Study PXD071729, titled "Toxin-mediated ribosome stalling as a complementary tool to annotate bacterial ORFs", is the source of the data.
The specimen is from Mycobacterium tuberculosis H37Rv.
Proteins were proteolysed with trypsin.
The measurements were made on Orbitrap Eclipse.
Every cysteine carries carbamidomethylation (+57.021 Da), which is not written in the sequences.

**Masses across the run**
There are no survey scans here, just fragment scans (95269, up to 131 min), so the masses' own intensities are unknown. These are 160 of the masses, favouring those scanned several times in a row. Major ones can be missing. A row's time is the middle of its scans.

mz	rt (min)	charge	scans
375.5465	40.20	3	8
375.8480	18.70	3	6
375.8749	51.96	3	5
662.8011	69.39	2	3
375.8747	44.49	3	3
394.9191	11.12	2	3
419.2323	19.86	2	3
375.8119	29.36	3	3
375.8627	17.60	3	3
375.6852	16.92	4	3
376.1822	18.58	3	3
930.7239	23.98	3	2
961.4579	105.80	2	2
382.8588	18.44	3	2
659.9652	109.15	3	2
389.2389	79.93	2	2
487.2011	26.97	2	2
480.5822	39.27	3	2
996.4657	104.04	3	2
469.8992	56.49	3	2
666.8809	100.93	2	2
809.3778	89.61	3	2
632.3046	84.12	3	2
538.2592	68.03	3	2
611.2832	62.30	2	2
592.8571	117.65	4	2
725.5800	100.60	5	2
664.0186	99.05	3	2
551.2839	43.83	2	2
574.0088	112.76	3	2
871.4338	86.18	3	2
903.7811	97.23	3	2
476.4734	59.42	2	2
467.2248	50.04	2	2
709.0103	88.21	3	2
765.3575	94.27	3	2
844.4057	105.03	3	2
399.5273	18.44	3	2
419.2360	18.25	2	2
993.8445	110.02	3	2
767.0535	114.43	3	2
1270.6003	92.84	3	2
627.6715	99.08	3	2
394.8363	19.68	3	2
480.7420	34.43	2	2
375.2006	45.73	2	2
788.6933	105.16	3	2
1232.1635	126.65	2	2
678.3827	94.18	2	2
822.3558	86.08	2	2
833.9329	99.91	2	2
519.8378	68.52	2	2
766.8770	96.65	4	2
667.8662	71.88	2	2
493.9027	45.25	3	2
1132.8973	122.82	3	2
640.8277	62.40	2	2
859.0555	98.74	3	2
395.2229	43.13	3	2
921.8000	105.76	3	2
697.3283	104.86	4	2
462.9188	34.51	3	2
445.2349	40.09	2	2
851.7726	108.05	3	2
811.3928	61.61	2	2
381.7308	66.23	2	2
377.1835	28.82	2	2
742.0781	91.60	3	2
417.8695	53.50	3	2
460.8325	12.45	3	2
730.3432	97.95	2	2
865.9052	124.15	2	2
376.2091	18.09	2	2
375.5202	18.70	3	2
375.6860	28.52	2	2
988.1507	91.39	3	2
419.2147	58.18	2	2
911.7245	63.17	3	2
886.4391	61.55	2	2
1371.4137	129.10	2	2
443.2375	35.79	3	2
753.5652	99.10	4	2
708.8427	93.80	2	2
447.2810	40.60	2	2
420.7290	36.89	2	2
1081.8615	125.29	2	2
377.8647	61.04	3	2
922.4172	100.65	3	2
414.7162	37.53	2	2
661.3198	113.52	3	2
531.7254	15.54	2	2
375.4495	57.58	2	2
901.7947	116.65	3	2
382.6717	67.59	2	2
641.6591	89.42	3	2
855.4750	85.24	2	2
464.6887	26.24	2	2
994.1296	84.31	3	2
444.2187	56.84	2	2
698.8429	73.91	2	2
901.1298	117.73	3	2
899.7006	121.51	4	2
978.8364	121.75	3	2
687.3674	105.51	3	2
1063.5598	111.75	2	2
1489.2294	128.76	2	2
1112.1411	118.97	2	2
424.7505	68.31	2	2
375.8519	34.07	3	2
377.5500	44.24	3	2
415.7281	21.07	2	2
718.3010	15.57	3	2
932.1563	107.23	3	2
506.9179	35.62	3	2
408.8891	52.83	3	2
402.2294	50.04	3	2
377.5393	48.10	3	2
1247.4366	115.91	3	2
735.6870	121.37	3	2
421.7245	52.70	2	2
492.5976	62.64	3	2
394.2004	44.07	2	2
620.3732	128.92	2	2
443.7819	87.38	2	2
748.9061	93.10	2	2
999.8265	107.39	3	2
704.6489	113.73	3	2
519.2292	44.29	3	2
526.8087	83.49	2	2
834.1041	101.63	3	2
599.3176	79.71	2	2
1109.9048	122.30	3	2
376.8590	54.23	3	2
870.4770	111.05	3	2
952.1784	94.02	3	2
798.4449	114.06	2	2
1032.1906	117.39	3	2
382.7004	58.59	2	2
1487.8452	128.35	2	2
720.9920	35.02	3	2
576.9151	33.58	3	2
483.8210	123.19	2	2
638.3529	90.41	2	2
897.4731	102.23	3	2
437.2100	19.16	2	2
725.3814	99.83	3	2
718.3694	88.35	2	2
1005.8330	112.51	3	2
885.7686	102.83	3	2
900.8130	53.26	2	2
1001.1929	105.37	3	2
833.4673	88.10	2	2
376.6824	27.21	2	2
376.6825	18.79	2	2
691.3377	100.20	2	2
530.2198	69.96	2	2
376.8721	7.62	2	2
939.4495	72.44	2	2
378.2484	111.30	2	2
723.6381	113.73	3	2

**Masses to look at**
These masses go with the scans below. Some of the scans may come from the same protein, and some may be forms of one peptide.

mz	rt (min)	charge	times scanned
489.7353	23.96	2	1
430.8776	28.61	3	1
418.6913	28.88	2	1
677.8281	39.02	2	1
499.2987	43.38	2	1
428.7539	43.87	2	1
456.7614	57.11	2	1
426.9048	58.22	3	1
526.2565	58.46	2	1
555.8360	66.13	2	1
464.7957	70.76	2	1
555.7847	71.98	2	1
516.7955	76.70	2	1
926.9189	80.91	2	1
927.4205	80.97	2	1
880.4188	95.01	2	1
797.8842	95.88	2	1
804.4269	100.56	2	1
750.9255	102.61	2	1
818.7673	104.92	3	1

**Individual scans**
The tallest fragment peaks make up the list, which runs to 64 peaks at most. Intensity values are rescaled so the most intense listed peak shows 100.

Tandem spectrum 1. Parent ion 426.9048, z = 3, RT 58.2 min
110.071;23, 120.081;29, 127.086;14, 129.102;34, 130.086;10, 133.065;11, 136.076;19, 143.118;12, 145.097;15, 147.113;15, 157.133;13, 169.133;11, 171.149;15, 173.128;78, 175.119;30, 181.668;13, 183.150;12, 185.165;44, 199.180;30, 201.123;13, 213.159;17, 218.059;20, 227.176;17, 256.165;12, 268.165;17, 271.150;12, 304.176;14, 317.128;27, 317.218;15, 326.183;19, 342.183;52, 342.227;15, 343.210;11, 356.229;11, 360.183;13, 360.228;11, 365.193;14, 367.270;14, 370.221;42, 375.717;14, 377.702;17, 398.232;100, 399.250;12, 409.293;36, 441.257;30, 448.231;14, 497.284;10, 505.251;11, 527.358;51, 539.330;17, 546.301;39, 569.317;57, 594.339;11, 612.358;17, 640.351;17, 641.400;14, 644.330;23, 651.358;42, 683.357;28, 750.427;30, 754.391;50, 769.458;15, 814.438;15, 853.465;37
Fragment assignments: 147.113 -> y1 +K | 360.228 -> y4 +GVG | 497.284 -> y5 +H | 594.339 -> y6 +P | 651.358 -> y7 +G | 326.183 -> y7++ | 750.427 -> y8 +V | 375.717 -> y8++ | 218.059 -> b2 +CG | 317.128 -> b3 +V | 129.102 -> y1-H2O | 130.086 -> y1-NH3 | 110.071 -> H immonium
First choice: CGVVLVGPHGVGK, secure
Probable second peptide in the scan: TVLIVAHGNSLR (3+, m/z 427.25): 175.119 -> y1 | 201.123 -> b2 | 546.301 -> y5 | 683.357 -> y6 | 754.391 -> y7 | 853.465 -> y8

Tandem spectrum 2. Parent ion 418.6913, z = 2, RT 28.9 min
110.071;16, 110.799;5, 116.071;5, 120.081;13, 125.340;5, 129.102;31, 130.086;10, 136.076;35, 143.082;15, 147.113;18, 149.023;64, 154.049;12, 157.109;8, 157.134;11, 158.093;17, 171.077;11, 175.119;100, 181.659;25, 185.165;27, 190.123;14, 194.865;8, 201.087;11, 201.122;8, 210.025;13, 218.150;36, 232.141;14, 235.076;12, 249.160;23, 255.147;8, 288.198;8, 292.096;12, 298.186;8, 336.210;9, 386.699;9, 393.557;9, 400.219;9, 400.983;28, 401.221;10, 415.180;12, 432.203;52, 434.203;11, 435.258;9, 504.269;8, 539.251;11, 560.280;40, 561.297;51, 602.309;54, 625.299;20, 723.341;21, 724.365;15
Fragment assignments: 175.119 -> y1 +R | 432.203 -> y3 +PC | 602.309 -> y5 +GI | 235.076 -> b2 +SM(ox) | 292.096 -> b3 +G | 157.109 -> y1-H2O | 158.093 -> y1-NH3 | 415.180 -> y3-NH3 | 171.077 -> b2-CH4SO
First choice: SM(ox)GIPCR, probable

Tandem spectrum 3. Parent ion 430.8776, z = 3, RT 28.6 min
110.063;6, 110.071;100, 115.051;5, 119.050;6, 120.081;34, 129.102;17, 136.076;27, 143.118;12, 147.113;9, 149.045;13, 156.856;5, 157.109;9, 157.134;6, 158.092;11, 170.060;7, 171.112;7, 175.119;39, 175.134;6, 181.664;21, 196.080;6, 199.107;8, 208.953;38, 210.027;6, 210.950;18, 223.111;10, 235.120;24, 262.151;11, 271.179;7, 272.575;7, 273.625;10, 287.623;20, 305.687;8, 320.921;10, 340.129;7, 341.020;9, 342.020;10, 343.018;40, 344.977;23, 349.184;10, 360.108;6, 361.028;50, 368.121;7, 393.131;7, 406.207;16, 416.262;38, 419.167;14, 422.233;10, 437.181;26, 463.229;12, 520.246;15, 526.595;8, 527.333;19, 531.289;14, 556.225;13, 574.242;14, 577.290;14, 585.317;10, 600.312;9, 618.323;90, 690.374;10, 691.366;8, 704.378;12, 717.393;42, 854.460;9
Fragment assignments: 175.119 -> y1 +R | 416.262 -> y3 +QL | 531.289 -> y4 +D | 618.323 -> y5 +S | 717.393 -> y6 +V | 854.460 -> y7 +H | 577.290 -> y10++ +PSD | 235.120 -> b2 +HP | 437.181 -> b4 +SD | 574.242 -> b5 +H | 287.623 -> b5++ | 157.109 -> y1-H2O | 158.092 -> y1-NH3 | 271.179 -> y2-NH3 | 600.312 -> y5-H2O | 520.246 -> y9-NH3++ | 419.167 -> b4-H2O | 556.225 -> b5-H2O | 340.129 -> internal-SDH | 110.071 -> H immonium
First choice: HPSDHVSDQLR, secure

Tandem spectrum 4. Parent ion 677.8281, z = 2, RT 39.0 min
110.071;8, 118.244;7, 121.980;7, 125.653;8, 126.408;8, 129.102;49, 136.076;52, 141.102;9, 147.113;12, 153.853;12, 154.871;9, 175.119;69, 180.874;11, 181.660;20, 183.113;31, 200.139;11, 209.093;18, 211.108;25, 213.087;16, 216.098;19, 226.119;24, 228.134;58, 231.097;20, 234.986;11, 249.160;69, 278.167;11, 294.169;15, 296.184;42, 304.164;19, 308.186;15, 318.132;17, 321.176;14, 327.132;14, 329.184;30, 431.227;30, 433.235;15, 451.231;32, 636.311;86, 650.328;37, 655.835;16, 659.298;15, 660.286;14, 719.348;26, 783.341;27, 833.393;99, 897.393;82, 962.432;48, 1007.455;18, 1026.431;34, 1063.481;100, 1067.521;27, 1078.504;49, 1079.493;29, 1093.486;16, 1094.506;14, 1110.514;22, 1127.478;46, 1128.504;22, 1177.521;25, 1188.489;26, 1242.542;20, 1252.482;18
Fragment assignments: no ion series assigned
First choice: none found
Part of the spectrum fits: INTENM(ox)GQFER (2+, m/z 677.81): 175.119 -> y1 | 228.134 -> b2 | 304.164 -> y2 | 329.184 -> b3 | 451.231 -> y3 | 636.311 -> y5 | 783.341 -> y6 | 897.393 -> y7 | 1026.431 -> y8 | 1127.478 -> y9

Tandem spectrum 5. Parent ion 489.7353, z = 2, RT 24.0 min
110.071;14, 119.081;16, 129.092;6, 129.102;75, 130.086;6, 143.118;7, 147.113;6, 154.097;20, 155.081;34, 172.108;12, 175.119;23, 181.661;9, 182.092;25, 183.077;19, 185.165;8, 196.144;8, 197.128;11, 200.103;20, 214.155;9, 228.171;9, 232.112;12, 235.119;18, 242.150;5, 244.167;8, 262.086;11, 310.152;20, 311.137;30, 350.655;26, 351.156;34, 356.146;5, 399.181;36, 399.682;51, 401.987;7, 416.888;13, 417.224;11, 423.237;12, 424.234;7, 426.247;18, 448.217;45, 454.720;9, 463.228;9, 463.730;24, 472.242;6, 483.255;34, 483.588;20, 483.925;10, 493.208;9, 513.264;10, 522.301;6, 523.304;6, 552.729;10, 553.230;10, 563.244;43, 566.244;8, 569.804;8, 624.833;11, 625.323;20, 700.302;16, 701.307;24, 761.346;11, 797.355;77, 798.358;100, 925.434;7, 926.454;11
Fragment assignments: no ion series assigned
First choice: not identified

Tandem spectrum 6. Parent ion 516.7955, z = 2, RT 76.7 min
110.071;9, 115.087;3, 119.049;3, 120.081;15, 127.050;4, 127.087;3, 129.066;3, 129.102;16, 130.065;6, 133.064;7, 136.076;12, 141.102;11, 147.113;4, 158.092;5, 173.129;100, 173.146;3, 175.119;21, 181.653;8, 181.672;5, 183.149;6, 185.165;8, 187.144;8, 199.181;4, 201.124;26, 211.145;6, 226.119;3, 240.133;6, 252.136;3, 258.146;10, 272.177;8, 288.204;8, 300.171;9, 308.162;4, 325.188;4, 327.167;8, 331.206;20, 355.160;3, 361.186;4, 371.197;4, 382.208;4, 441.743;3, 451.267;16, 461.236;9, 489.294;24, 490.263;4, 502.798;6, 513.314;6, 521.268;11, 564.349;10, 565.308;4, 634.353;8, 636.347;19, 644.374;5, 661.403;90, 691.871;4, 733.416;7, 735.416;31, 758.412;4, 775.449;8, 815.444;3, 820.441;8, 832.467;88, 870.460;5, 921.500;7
Fragment assignments: 175.119 -> y1 +R | 288.204 -> y2 +L | 451.267 -> y3 +Y | 564.349 -> y4 +L | 661.403 -> y5 +P | 331.206 -> y5++ | 775.449 -> y6 +N | 832.467 -> y7 +G | 201.124 -> b2 +SL | 258.146 -> b3 +G | 158.092 -> y1-NH3 | 644.374 -> y5-NH3 | 758.412 -> y6-NH3 | 815.444 -> y7-NH3 | 240.133 -> b3-H2O | 355.160 -> b4-NH3 | 173.129 -> a2 | 183.149 -> internal-PL-CO | 211.145 -> internal-PL | 325.188 -> internal-NPL | 382.208 -> internal-LGNP | 136.076 -> Y immonium
First choice: SLGNPLYLR, secure

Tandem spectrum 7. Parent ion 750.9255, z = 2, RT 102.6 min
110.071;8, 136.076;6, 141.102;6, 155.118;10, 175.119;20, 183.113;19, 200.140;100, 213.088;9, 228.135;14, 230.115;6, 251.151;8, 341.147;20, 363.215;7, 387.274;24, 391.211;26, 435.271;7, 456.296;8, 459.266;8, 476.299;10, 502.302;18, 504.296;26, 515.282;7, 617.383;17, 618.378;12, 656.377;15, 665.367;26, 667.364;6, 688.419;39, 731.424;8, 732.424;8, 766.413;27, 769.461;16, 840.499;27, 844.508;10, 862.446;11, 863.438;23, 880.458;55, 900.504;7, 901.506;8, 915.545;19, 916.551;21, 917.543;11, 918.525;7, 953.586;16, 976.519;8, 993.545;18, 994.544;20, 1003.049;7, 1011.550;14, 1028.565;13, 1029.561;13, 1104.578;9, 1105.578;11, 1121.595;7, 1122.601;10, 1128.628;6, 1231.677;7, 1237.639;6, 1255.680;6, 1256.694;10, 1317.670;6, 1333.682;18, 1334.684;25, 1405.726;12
Fragment assignments: 175.119 -> y1 +R | 456.296 -> y4 +PLA | 656.377 -> y6 +AE | 769.461 -> y7 +I | 840.499 -> y8 +A | 953.586 -> y9 +L | 1231.677 -> y11 +DY | 136.076 -> Y immonium
First choice: AVVDYLAIAEPLAR, probable
Probable second peptide in the scan: NLPGVHILAPDQLNTYDVLR (3+, m/z 750.07): 228.135 -> b2 | 387.274 -> y3 | 502.302 -> y4 | 665.367 -> y5 | 731.424 -> b7 | 766.413 -> y6 | 844.508 -> b8 | 880.458 -> y7 | 915.545 -> b9 | 993.545 -> y8 | 1121.595 -> y9 | 1255.680 -> b12 | 1333.682 -> y11

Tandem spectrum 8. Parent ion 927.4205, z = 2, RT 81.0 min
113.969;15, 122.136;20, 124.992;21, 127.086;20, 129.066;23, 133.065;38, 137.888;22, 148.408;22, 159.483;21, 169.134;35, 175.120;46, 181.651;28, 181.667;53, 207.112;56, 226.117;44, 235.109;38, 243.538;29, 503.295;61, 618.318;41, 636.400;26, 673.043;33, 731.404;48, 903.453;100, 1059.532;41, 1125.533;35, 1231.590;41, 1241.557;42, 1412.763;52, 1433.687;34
Fragment assignments: 175.120 -> y1 +R | 503.295 -> y5 | 618.318 -> y6 +D | 731.404 -> y7 +L | 903.453 -> y9 +GD | 1059.532 -> y11 +GV | 1231.590 -> y13 +GD | 235.109 -> b2 +SF | 207.112 -> a2
First choice: SFADSNGDGVGDLDGLASR selected as M+1, probable

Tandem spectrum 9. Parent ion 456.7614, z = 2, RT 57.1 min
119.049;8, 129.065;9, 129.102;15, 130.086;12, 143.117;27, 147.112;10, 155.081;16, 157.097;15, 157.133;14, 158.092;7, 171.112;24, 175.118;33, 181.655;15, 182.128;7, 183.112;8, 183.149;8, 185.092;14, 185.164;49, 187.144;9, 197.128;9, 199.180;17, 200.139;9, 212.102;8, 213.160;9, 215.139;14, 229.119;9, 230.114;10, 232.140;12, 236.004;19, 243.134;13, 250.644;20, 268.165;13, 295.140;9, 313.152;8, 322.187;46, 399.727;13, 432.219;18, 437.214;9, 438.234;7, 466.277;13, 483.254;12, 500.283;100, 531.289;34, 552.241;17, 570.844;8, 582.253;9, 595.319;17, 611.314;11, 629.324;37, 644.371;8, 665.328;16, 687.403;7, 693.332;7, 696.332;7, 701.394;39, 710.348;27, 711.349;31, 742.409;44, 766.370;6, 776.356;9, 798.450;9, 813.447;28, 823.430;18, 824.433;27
Fragment assignments: 175.118 -> y1 +R | 500.283 -> y4 +PLD | 250.644 -> y4++ | 629.324 -> y5 +E | 742.409 -> y6 +I | 813.447 -> y7 +A | 171.112 -> b2 +VA | 158.092 -> y1-NH3 | 483.254 -> y4-NH3 | 611.314 -> y5-H2O | 143.117 -> a2
First choice: VAIEPLDR, secure
Probable second peptide in the scan: LPGIVAEGR (2+, m/z 456.27): 232.140 -> y2 | 268.165 -> b3 | 432.219 -> y4 | 531.289 -> y5 | 644.371 -> y6 | 701.394 -> y7 | 798.450 -> y8

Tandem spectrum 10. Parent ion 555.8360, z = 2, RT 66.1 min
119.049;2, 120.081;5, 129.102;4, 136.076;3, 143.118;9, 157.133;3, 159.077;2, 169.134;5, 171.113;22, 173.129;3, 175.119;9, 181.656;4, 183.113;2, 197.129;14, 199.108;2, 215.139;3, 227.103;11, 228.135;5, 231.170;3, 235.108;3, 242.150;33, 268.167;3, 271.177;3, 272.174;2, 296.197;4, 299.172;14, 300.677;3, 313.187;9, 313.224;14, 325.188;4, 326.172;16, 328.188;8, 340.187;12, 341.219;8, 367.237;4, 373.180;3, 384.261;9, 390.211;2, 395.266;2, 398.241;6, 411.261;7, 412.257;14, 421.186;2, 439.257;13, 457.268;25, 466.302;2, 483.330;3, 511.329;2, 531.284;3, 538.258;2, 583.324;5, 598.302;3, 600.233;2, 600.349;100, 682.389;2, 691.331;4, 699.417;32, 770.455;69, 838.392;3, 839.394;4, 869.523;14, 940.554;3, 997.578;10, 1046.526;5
Fragment assignments: 175.119 -> y1 +R | 390.211 -> y3 +NT | 600.349 -> y5 +PI | 300.677 -> y5++ | 699.417 -> y6 +V | 770.455 -> y7 +A | 869.523 -> y8 +V | 940.554 -> y9 +A | 997.578 -> y10 +G | 171.113 -> b2 +LG | 242.150 -> b3 +A | 341.219 -> b4 +V | 412.257 -> b5 +A | 511.329 -> b6 +V | 373.180 -> y3-NH3 | 583.324 -> y5-NH3 | 682.389 -> y6-NH3 | 143.118 -> a2 | 313.224 -> a4 | 384.261 -> a5 | 483.330 -> a6 | 169.134 -> internal-VP-CO | 197.129 -> internal-VP | 228.135 -> internal-IN | 268.167 -> internal-AVP | 299.172 -> internal-GAVA | 325.188 -> internal-PIN | 367.237 -> internal-VAVP
First choice: LGAVAVPINTR, secure

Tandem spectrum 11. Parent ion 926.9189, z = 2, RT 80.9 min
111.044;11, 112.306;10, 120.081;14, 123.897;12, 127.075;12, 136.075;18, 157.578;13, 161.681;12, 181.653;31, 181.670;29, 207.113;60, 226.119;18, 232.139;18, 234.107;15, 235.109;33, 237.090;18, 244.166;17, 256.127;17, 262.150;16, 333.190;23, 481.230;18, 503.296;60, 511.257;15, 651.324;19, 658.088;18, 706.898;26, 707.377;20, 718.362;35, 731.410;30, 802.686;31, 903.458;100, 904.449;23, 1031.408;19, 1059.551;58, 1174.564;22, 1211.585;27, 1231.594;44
Fragment assignments: 262.150 -> y2 +SR | 333.190 -> y3 +A | 503.296 -> y5 +GL | 731.410 -> y7 +LD | 903.458 -> y9 +GD | 1059.551 -> y11 +GV | 1174.564 -> y12 +D | 1231.594 -> y13 +G | 235.109 -> b2 +SF | 207.113 -> a2 | 120.081 -> F immonium
First choice: SFADSNGDGVGDLDGLASR, secure

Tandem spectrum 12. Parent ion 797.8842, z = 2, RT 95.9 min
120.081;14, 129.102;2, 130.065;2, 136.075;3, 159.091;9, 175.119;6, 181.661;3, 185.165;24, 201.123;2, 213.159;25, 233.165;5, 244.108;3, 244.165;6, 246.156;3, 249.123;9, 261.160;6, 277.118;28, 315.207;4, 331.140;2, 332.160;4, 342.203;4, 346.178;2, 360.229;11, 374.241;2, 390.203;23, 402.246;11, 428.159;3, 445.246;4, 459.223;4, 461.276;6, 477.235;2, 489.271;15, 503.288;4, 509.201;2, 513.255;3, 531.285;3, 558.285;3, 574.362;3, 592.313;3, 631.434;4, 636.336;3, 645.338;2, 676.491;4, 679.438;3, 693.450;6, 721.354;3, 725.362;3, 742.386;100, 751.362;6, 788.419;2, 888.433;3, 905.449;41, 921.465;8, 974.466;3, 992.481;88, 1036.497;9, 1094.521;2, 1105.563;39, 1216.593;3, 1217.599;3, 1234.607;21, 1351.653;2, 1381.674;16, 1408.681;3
Fragment assignments: no ion series assigned
First choice: unidentified
Part of the spectrum fits: VLFELSYPNEGVAR (2+, m/z 797.42): 175.119 -> y1 | 213.159 -> b2 | 246.156 -> y2 | 360.229 -> b3 | 402.246 -> y4 | 489.271 -> b4 | 531.285 -> y5 | 742.386 -> y7 | 905.449 -> y8 | 992.481 -> y9 | 1105.563 -> y10 | 1234.607 -> y11 | 1381.674 -> y12

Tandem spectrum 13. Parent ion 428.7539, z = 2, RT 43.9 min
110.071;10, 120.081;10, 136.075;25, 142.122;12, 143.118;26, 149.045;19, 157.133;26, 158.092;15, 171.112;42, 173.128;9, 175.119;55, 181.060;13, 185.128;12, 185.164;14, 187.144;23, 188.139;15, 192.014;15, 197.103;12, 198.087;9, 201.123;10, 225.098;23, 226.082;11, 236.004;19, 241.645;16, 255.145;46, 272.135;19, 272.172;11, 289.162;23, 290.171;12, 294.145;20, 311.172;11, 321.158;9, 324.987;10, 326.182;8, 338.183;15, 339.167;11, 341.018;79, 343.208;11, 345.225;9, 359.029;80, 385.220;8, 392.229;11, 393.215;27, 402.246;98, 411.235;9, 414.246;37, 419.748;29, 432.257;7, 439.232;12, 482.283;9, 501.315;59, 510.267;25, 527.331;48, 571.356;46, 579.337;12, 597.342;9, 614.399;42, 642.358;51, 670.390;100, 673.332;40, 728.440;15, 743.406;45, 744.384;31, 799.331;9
Fragment assignments: 175.119 -> y1 +R | 289.162 -> y2 +N | 402.246 -> y3 +L | 501.315 -> y4 +V | 614.399 -> y5 +L | 728.440 -> y6 +N | 158.092 -> y1-NH3 | 272.135 -> y2-NH3 | 385.220 -> y3-NH3 | 225.098 -> b2-H2O | 226.082 -> b2-NH3 | 338.183 -> b3-H2O | 339.167 -> b3-NH3 | 419.748 -> prec-H2O++
First choice: QNLVLNR, secure
Probable second peptide in the scan: ITDLAAPR (2+, m/z 428.75): 272.172 -> y2 | 343.208 -> y3 | 414.246 -> y4 | 527.331 -> y5 | 642.358 -> y6 | 743.406 -> y7

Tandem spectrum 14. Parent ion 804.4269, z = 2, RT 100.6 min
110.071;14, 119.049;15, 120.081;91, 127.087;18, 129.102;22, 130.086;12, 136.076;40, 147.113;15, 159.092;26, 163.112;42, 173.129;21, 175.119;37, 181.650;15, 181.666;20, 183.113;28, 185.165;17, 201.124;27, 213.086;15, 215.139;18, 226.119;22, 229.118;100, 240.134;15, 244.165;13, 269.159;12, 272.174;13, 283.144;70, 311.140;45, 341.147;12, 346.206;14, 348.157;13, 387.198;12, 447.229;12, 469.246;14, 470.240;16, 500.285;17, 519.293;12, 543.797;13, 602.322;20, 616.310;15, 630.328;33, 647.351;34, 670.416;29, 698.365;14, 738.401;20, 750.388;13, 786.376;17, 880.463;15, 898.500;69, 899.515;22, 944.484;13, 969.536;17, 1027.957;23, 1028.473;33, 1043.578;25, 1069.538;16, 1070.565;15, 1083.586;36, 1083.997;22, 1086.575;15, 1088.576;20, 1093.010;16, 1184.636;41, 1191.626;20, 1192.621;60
Fragment assignments: 147.113 -> y1 +K | 670.416 -> y6 | 898.500 -> y8 +PM | 969.536 -> y9 +A | 1083.586 -> y11 +GG | 1184.636 -> y12 +T | 311.140 -> b2 +YF | 129.102 -> y1-H2O | 130.086 -> y1-NH3 | 283.144 -> a2 | 226.119 -> internal-GAP | 120.081 -> F immonium | 136.076 -> Y immonium
First choice: YFITGGAPMPEALIK, secure

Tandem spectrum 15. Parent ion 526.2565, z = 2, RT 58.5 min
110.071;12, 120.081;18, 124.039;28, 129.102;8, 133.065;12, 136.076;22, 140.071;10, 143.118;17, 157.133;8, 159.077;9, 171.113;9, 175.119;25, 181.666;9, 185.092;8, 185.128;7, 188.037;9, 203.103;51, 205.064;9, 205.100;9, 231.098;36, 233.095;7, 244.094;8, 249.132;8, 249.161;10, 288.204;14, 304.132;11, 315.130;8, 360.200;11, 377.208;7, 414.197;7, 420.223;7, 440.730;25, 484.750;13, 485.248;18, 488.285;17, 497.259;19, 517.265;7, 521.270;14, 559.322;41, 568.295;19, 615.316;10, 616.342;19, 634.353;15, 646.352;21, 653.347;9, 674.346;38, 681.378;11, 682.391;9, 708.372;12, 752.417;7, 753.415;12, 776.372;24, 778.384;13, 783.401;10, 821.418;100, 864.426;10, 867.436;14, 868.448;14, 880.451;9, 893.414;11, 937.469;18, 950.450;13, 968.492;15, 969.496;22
Fragment assignments: 175.119 -> y1 +R | 288.204 -> y2 +I | 488.285 -> y4 +AE | 559.322 -> y5 +A | 674.346 -> y6 +D | 821.418 -> y7 +F | 950.450 -> y8 +E | 231.098 -> b2 +TE | 203.103 -> a2 | 120.081 -> F immonium
First choice: TEFDAAEIR, secure

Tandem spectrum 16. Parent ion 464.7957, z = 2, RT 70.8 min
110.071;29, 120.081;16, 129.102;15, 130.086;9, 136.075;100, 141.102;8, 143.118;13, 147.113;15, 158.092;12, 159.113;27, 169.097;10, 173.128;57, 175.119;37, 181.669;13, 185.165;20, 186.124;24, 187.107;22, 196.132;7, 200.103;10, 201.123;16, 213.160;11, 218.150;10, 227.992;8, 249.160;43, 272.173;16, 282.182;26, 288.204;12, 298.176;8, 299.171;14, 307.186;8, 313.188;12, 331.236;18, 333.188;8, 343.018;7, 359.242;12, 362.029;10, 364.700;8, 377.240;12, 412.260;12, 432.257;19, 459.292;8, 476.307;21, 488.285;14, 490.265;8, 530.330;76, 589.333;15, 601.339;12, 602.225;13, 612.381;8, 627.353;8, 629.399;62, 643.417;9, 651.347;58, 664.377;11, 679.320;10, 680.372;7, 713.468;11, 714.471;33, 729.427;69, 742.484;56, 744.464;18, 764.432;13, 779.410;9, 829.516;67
Fragment assignments: 147.113 -> y1 +K | 218.150 -> y2 +A | 331.236 -> y3 +L | 459.292 -> y4 +Q | 530.330 -> y5 +A | 629.399 -> y6 +V | 742.484 -> y7 +L | 829.516 -> y8 +S | 187.107 -> b2 +VS | 129.102 -> y1-H2O | 130.086 -> y1-NH3 | 201.123 -> y2-NH3 | 169.097 -> b2-H2O | 282.182 -> b3-H2O | 159.113 -> a2 | 299.171 -> internal-VAQ | 313.188 -> internal-AQL
First choice: VSLVAQLAK, secure

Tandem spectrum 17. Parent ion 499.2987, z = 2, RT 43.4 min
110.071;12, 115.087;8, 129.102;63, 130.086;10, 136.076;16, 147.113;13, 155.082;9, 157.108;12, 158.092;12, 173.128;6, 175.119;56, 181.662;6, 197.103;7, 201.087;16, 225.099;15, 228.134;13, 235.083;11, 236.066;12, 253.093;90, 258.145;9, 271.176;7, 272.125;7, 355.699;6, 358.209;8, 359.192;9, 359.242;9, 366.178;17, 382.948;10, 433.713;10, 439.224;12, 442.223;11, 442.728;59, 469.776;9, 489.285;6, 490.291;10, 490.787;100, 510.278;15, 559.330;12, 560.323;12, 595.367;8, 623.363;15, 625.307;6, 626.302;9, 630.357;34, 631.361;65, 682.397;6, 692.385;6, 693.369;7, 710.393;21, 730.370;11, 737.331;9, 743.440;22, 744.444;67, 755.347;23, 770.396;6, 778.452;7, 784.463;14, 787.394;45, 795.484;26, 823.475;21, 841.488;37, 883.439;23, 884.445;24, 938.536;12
Fragment assignments: 175.119 -> y1 +R | 784.463 -> y7 | 841.488 -> y8 +G | 510.278 -> b5 | 623.363 -> b6 +L | 710.393 -> b7 +S | 355.699 -> b7++ | 823.475 -> b8 +L | 157.108 -> y1-H2O | 158.092 -> y1-NH3 | 271.176 -> y2-NH3 | 358.209 -> y3-NH3 | 197.103 -> b2-NH3 | 692.385 -> b7-H2O | 693.369 -> b7-NH3 | 595.367 -> a6 | 682.397 -> a7 | 795.484 -> a8 | 490.291 -> prec-H2O++ | 490.787 -> prec-NH3++
First choice: RGPQALSLR, secure
Probable second peptide in the scan: LPGGINSPDK (2+, m/z 499.27): 147.113 -> y1 | 359.192 -> y3 | 730.370 -> y7 | 787.394 -> y8 | 884.445 -> y9

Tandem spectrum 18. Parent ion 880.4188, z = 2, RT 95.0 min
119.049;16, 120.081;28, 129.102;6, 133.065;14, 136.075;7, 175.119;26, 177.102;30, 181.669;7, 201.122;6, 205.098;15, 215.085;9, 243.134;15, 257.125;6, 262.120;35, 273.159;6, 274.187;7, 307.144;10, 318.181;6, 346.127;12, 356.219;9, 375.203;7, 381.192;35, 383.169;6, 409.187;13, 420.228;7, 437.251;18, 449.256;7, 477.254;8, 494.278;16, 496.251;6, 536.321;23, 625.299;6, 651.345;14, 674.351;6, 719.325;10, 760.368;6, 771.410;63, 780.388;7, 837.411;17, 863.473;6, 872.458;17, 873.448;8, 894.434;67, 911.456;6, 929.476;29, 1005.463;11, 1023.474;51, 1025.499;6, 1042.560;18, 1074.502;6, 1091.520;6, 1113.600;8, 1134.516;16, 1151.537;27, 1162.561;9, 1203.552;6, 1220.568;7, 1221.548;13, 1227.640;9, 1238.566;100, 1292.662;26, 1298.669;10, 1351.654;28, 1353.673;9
Fragment assignments: 175.119 -> y1 +R | 274.187 -> y2 +V | 437.251 -> y3 +Y | 536.321 -> y4 +V | 651.345 -> y5 +D | 780.388 -> y6 +E | 837.411 -> y7 +G | 894.434 -> y8 +G | 1023.474 -> y9 +E | 1151.537 -> y10 +Q | 1238.566 -> y11 +S | 1351.654 -> y12 +L | 205.098 -> b2 +GF | 262.120 -> b3 +G | 409.187 -> b4 +F | 420.228 -> y3-NH3 | 1005.463 -> y9-H2O | 1134.516 -> y10-NH3 | 1220.568 -> y11-H2O | 1221.548 -> y11-NH3 | 177.102 -> a2 | 381.192 -> a4 | 201.122 -> internal-LS | 318.181 -> internal-GFL | 120.081 -> F immonium | 136.075 -> Y immonium
First choice: GFGFLSQEGGEDVYVR, secure
Probable second peptide in the scan: MTMVANALGTPPADMIK (2+, m/z 880.94): 674.351 -> y6 | 719.325 -> b7 | 771.410 -> y7 | 872.458 -> y8 | 929.476 -> y9 | 1042.560 -> y10 | 1113.600 -> y11 | 1227.640 -> y12

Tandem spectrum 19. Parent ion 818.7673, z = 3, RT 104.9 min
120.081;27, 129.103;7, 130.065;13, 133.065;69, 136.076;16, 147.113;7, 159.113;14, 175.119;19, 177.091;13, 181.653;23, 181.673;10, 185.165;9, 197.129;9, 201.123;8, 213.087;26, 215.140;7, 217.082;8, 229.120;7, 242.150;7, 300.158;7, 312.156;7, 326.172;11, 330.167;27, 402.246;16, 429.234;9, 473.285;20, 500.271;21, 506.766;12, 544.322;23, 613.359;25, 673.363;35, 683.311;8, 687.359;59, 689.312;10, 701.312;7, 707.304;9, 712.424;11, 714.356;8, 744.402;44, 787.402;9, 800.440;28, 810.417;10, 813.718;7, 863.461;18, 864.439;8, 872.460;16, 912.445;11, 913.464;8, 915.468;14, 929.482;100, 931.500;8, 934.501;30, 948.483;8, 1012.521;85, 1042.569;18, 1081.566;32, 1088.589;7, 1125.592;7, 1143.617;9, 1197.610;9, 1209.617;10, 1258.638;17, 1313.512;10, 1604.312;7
Fragment assignments: 175.119 -> y1 +R | 402.246 -> y4 +GAV | 473.285 -> y5 +A | 544.322 -> y6 +A | 673.363 -> y7 +E | 744.402 -> y8 +A | 872.460 -> y9 +Q | 929.482 -> y10 +G | 1042.569 -> y11 +L | 1143.617 -> y12 +T | 1258.638 -> y13 +D | 217.082 -> b2 +TD | 330.167 -> b3 +L | 429.234 -> b4 +V | 500.271 -> b5 +A | 613.359 -> b6 +L | 712.424 -> b7 +V | 912.445 -> y10-NH3 | 1125.592 -> y12-H2O | 312.156 -> b3-H2O
First choice: TDLVALVGGEQLDTLGQAEAAGAVR, secure

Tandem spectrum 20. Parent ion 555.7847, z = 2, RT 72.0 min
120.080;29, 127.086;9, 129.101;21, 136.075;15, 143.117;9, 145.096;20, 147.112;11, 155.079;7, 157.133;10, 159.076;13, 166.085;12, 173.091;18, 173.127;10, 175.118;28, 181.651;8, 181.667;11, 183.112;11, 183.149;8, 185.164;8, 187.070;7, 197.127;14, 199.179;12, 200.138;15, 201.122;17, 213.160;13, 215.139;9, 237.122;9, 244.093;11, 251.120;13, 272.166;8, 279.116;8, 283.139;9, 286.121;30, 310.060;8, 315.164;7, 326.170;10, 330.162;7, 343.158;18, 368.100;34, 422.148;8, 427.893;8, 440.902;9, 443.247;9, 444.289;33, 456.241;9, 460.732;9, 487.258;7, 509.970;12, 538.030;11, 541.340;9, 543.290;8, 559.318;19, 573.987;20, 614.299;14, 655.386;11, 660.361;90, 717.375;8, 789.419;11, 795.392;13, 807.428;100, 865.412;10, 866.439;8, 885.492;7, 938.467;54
Fragment assignments: 175.118 -> y1 +R | 444.289 -> y4 +VAV | 559.318 -> y5 +D | 660.361 -> y6 +T | 807.428 -> y7 +F | 938.467 -> y8 +M | 173.091 -> b2 +AT | 789.419 -> y7-H2O | 460.732 -> y8-H2O++ | 155.079 -> b2-H2O | 286.121 -> b3-H2O | 145.096 -> a2 | 251.120 -> internal-MF-CO | 279.116 -> internal-MF | 120.080 -> F immonium
First choice: ATMFTDVAVR, secure

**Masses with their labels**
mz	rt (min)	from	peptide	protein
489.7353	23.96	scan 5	no label	-
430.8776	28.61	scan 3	HPSDHVSDQLR	AAA+ ATPase domain-containing protein (O05305)
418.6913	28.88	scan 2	SM(ox)GIPCR	Conserved protein (P71734)
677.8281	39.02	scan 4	no label	-
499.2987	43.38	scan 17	RGPQALSLR	cspB
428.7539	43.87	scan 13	QNLVLNR	Conserved protein (P71734)
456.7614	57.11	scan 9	VAIEPLDR	AAA+ ATPase domain-containing protein (O05305)
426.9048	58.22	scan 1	CGVVLVGPHGVGK	AAA+ ATPase domain-containing protein (O05305)
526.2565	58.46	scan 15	TEFDAAEIR	aglA
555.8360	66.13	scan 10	LGAVAVPINTR	fadD13
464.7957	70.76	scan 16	VSLVAQLAK	AAA+ ATPase domain-containing protein (O05305)
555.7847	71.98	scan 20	ATMFTDVAVR	fadD13
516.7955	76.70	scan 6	SLGNPLYLR	AAA+ ATPase domain-containing protein (O05305)
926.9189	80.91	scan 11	SFADSNGDGVGDLDGLASR	aglA
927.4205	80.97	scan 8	SFADSNGDGVGDLDGLASR selected as M+1	aglA
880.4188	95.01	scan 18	GFGFLSQEGGEDVYVR	cspB
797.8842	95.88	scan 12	no label	-
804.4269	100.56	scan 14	YFITGGAPMPEALIK	fadD13
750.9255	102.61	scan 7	AVVDYLAIAEPLAR	AAA+ ATPase domain-containing protein (O05305)
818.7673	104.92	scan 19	TDLVALVGGEQLDTLGQAEAAGAVR	AAA+ ATPase domain-containing protein (O05305)

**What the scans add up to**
- Scans 1, 3, 6, 7, 9, 16 and 19: 7 peptides of AAA+ ATPase domain-containing protein (Rv1204c, O05305). These scans cover residues 17-29, 156-163, 190-198, 240-278 and 313-332 of its 562 residues.
- Scans 2 and 13: 2 peptides of Conserved protein (Rv2409c, P71734). These scans cover residues 35-41 and 188-194 of its 279 residues.
- Scans 8, 11 and 15: 2 peptides of Probable alpha-glucosidase AglA (Maltase) (Glucoinvertase) (Glucosidosucrase) (Maltase-glucoamylase) (Lysosomal alpha-glucosidase) (Acid maltase) (aglA, O53198). These scans cover residues 44-62 and 320-328 of its 546 residues.
- Scans 10, 14 and 20: 3 peptides of Long-chain-fatty-acid--CoA ligase FadD13 (fadD13, P9WQ37). These scans cover residues 77-87, 274-288 and 328-337 of its 503 residues.
- Scans 17 and 18: 2 peptides of Probable cold shock-like protein B CspB (cspB, I6WZM9). These scans cover residues 14-29 and 55-63 of its 135 residues.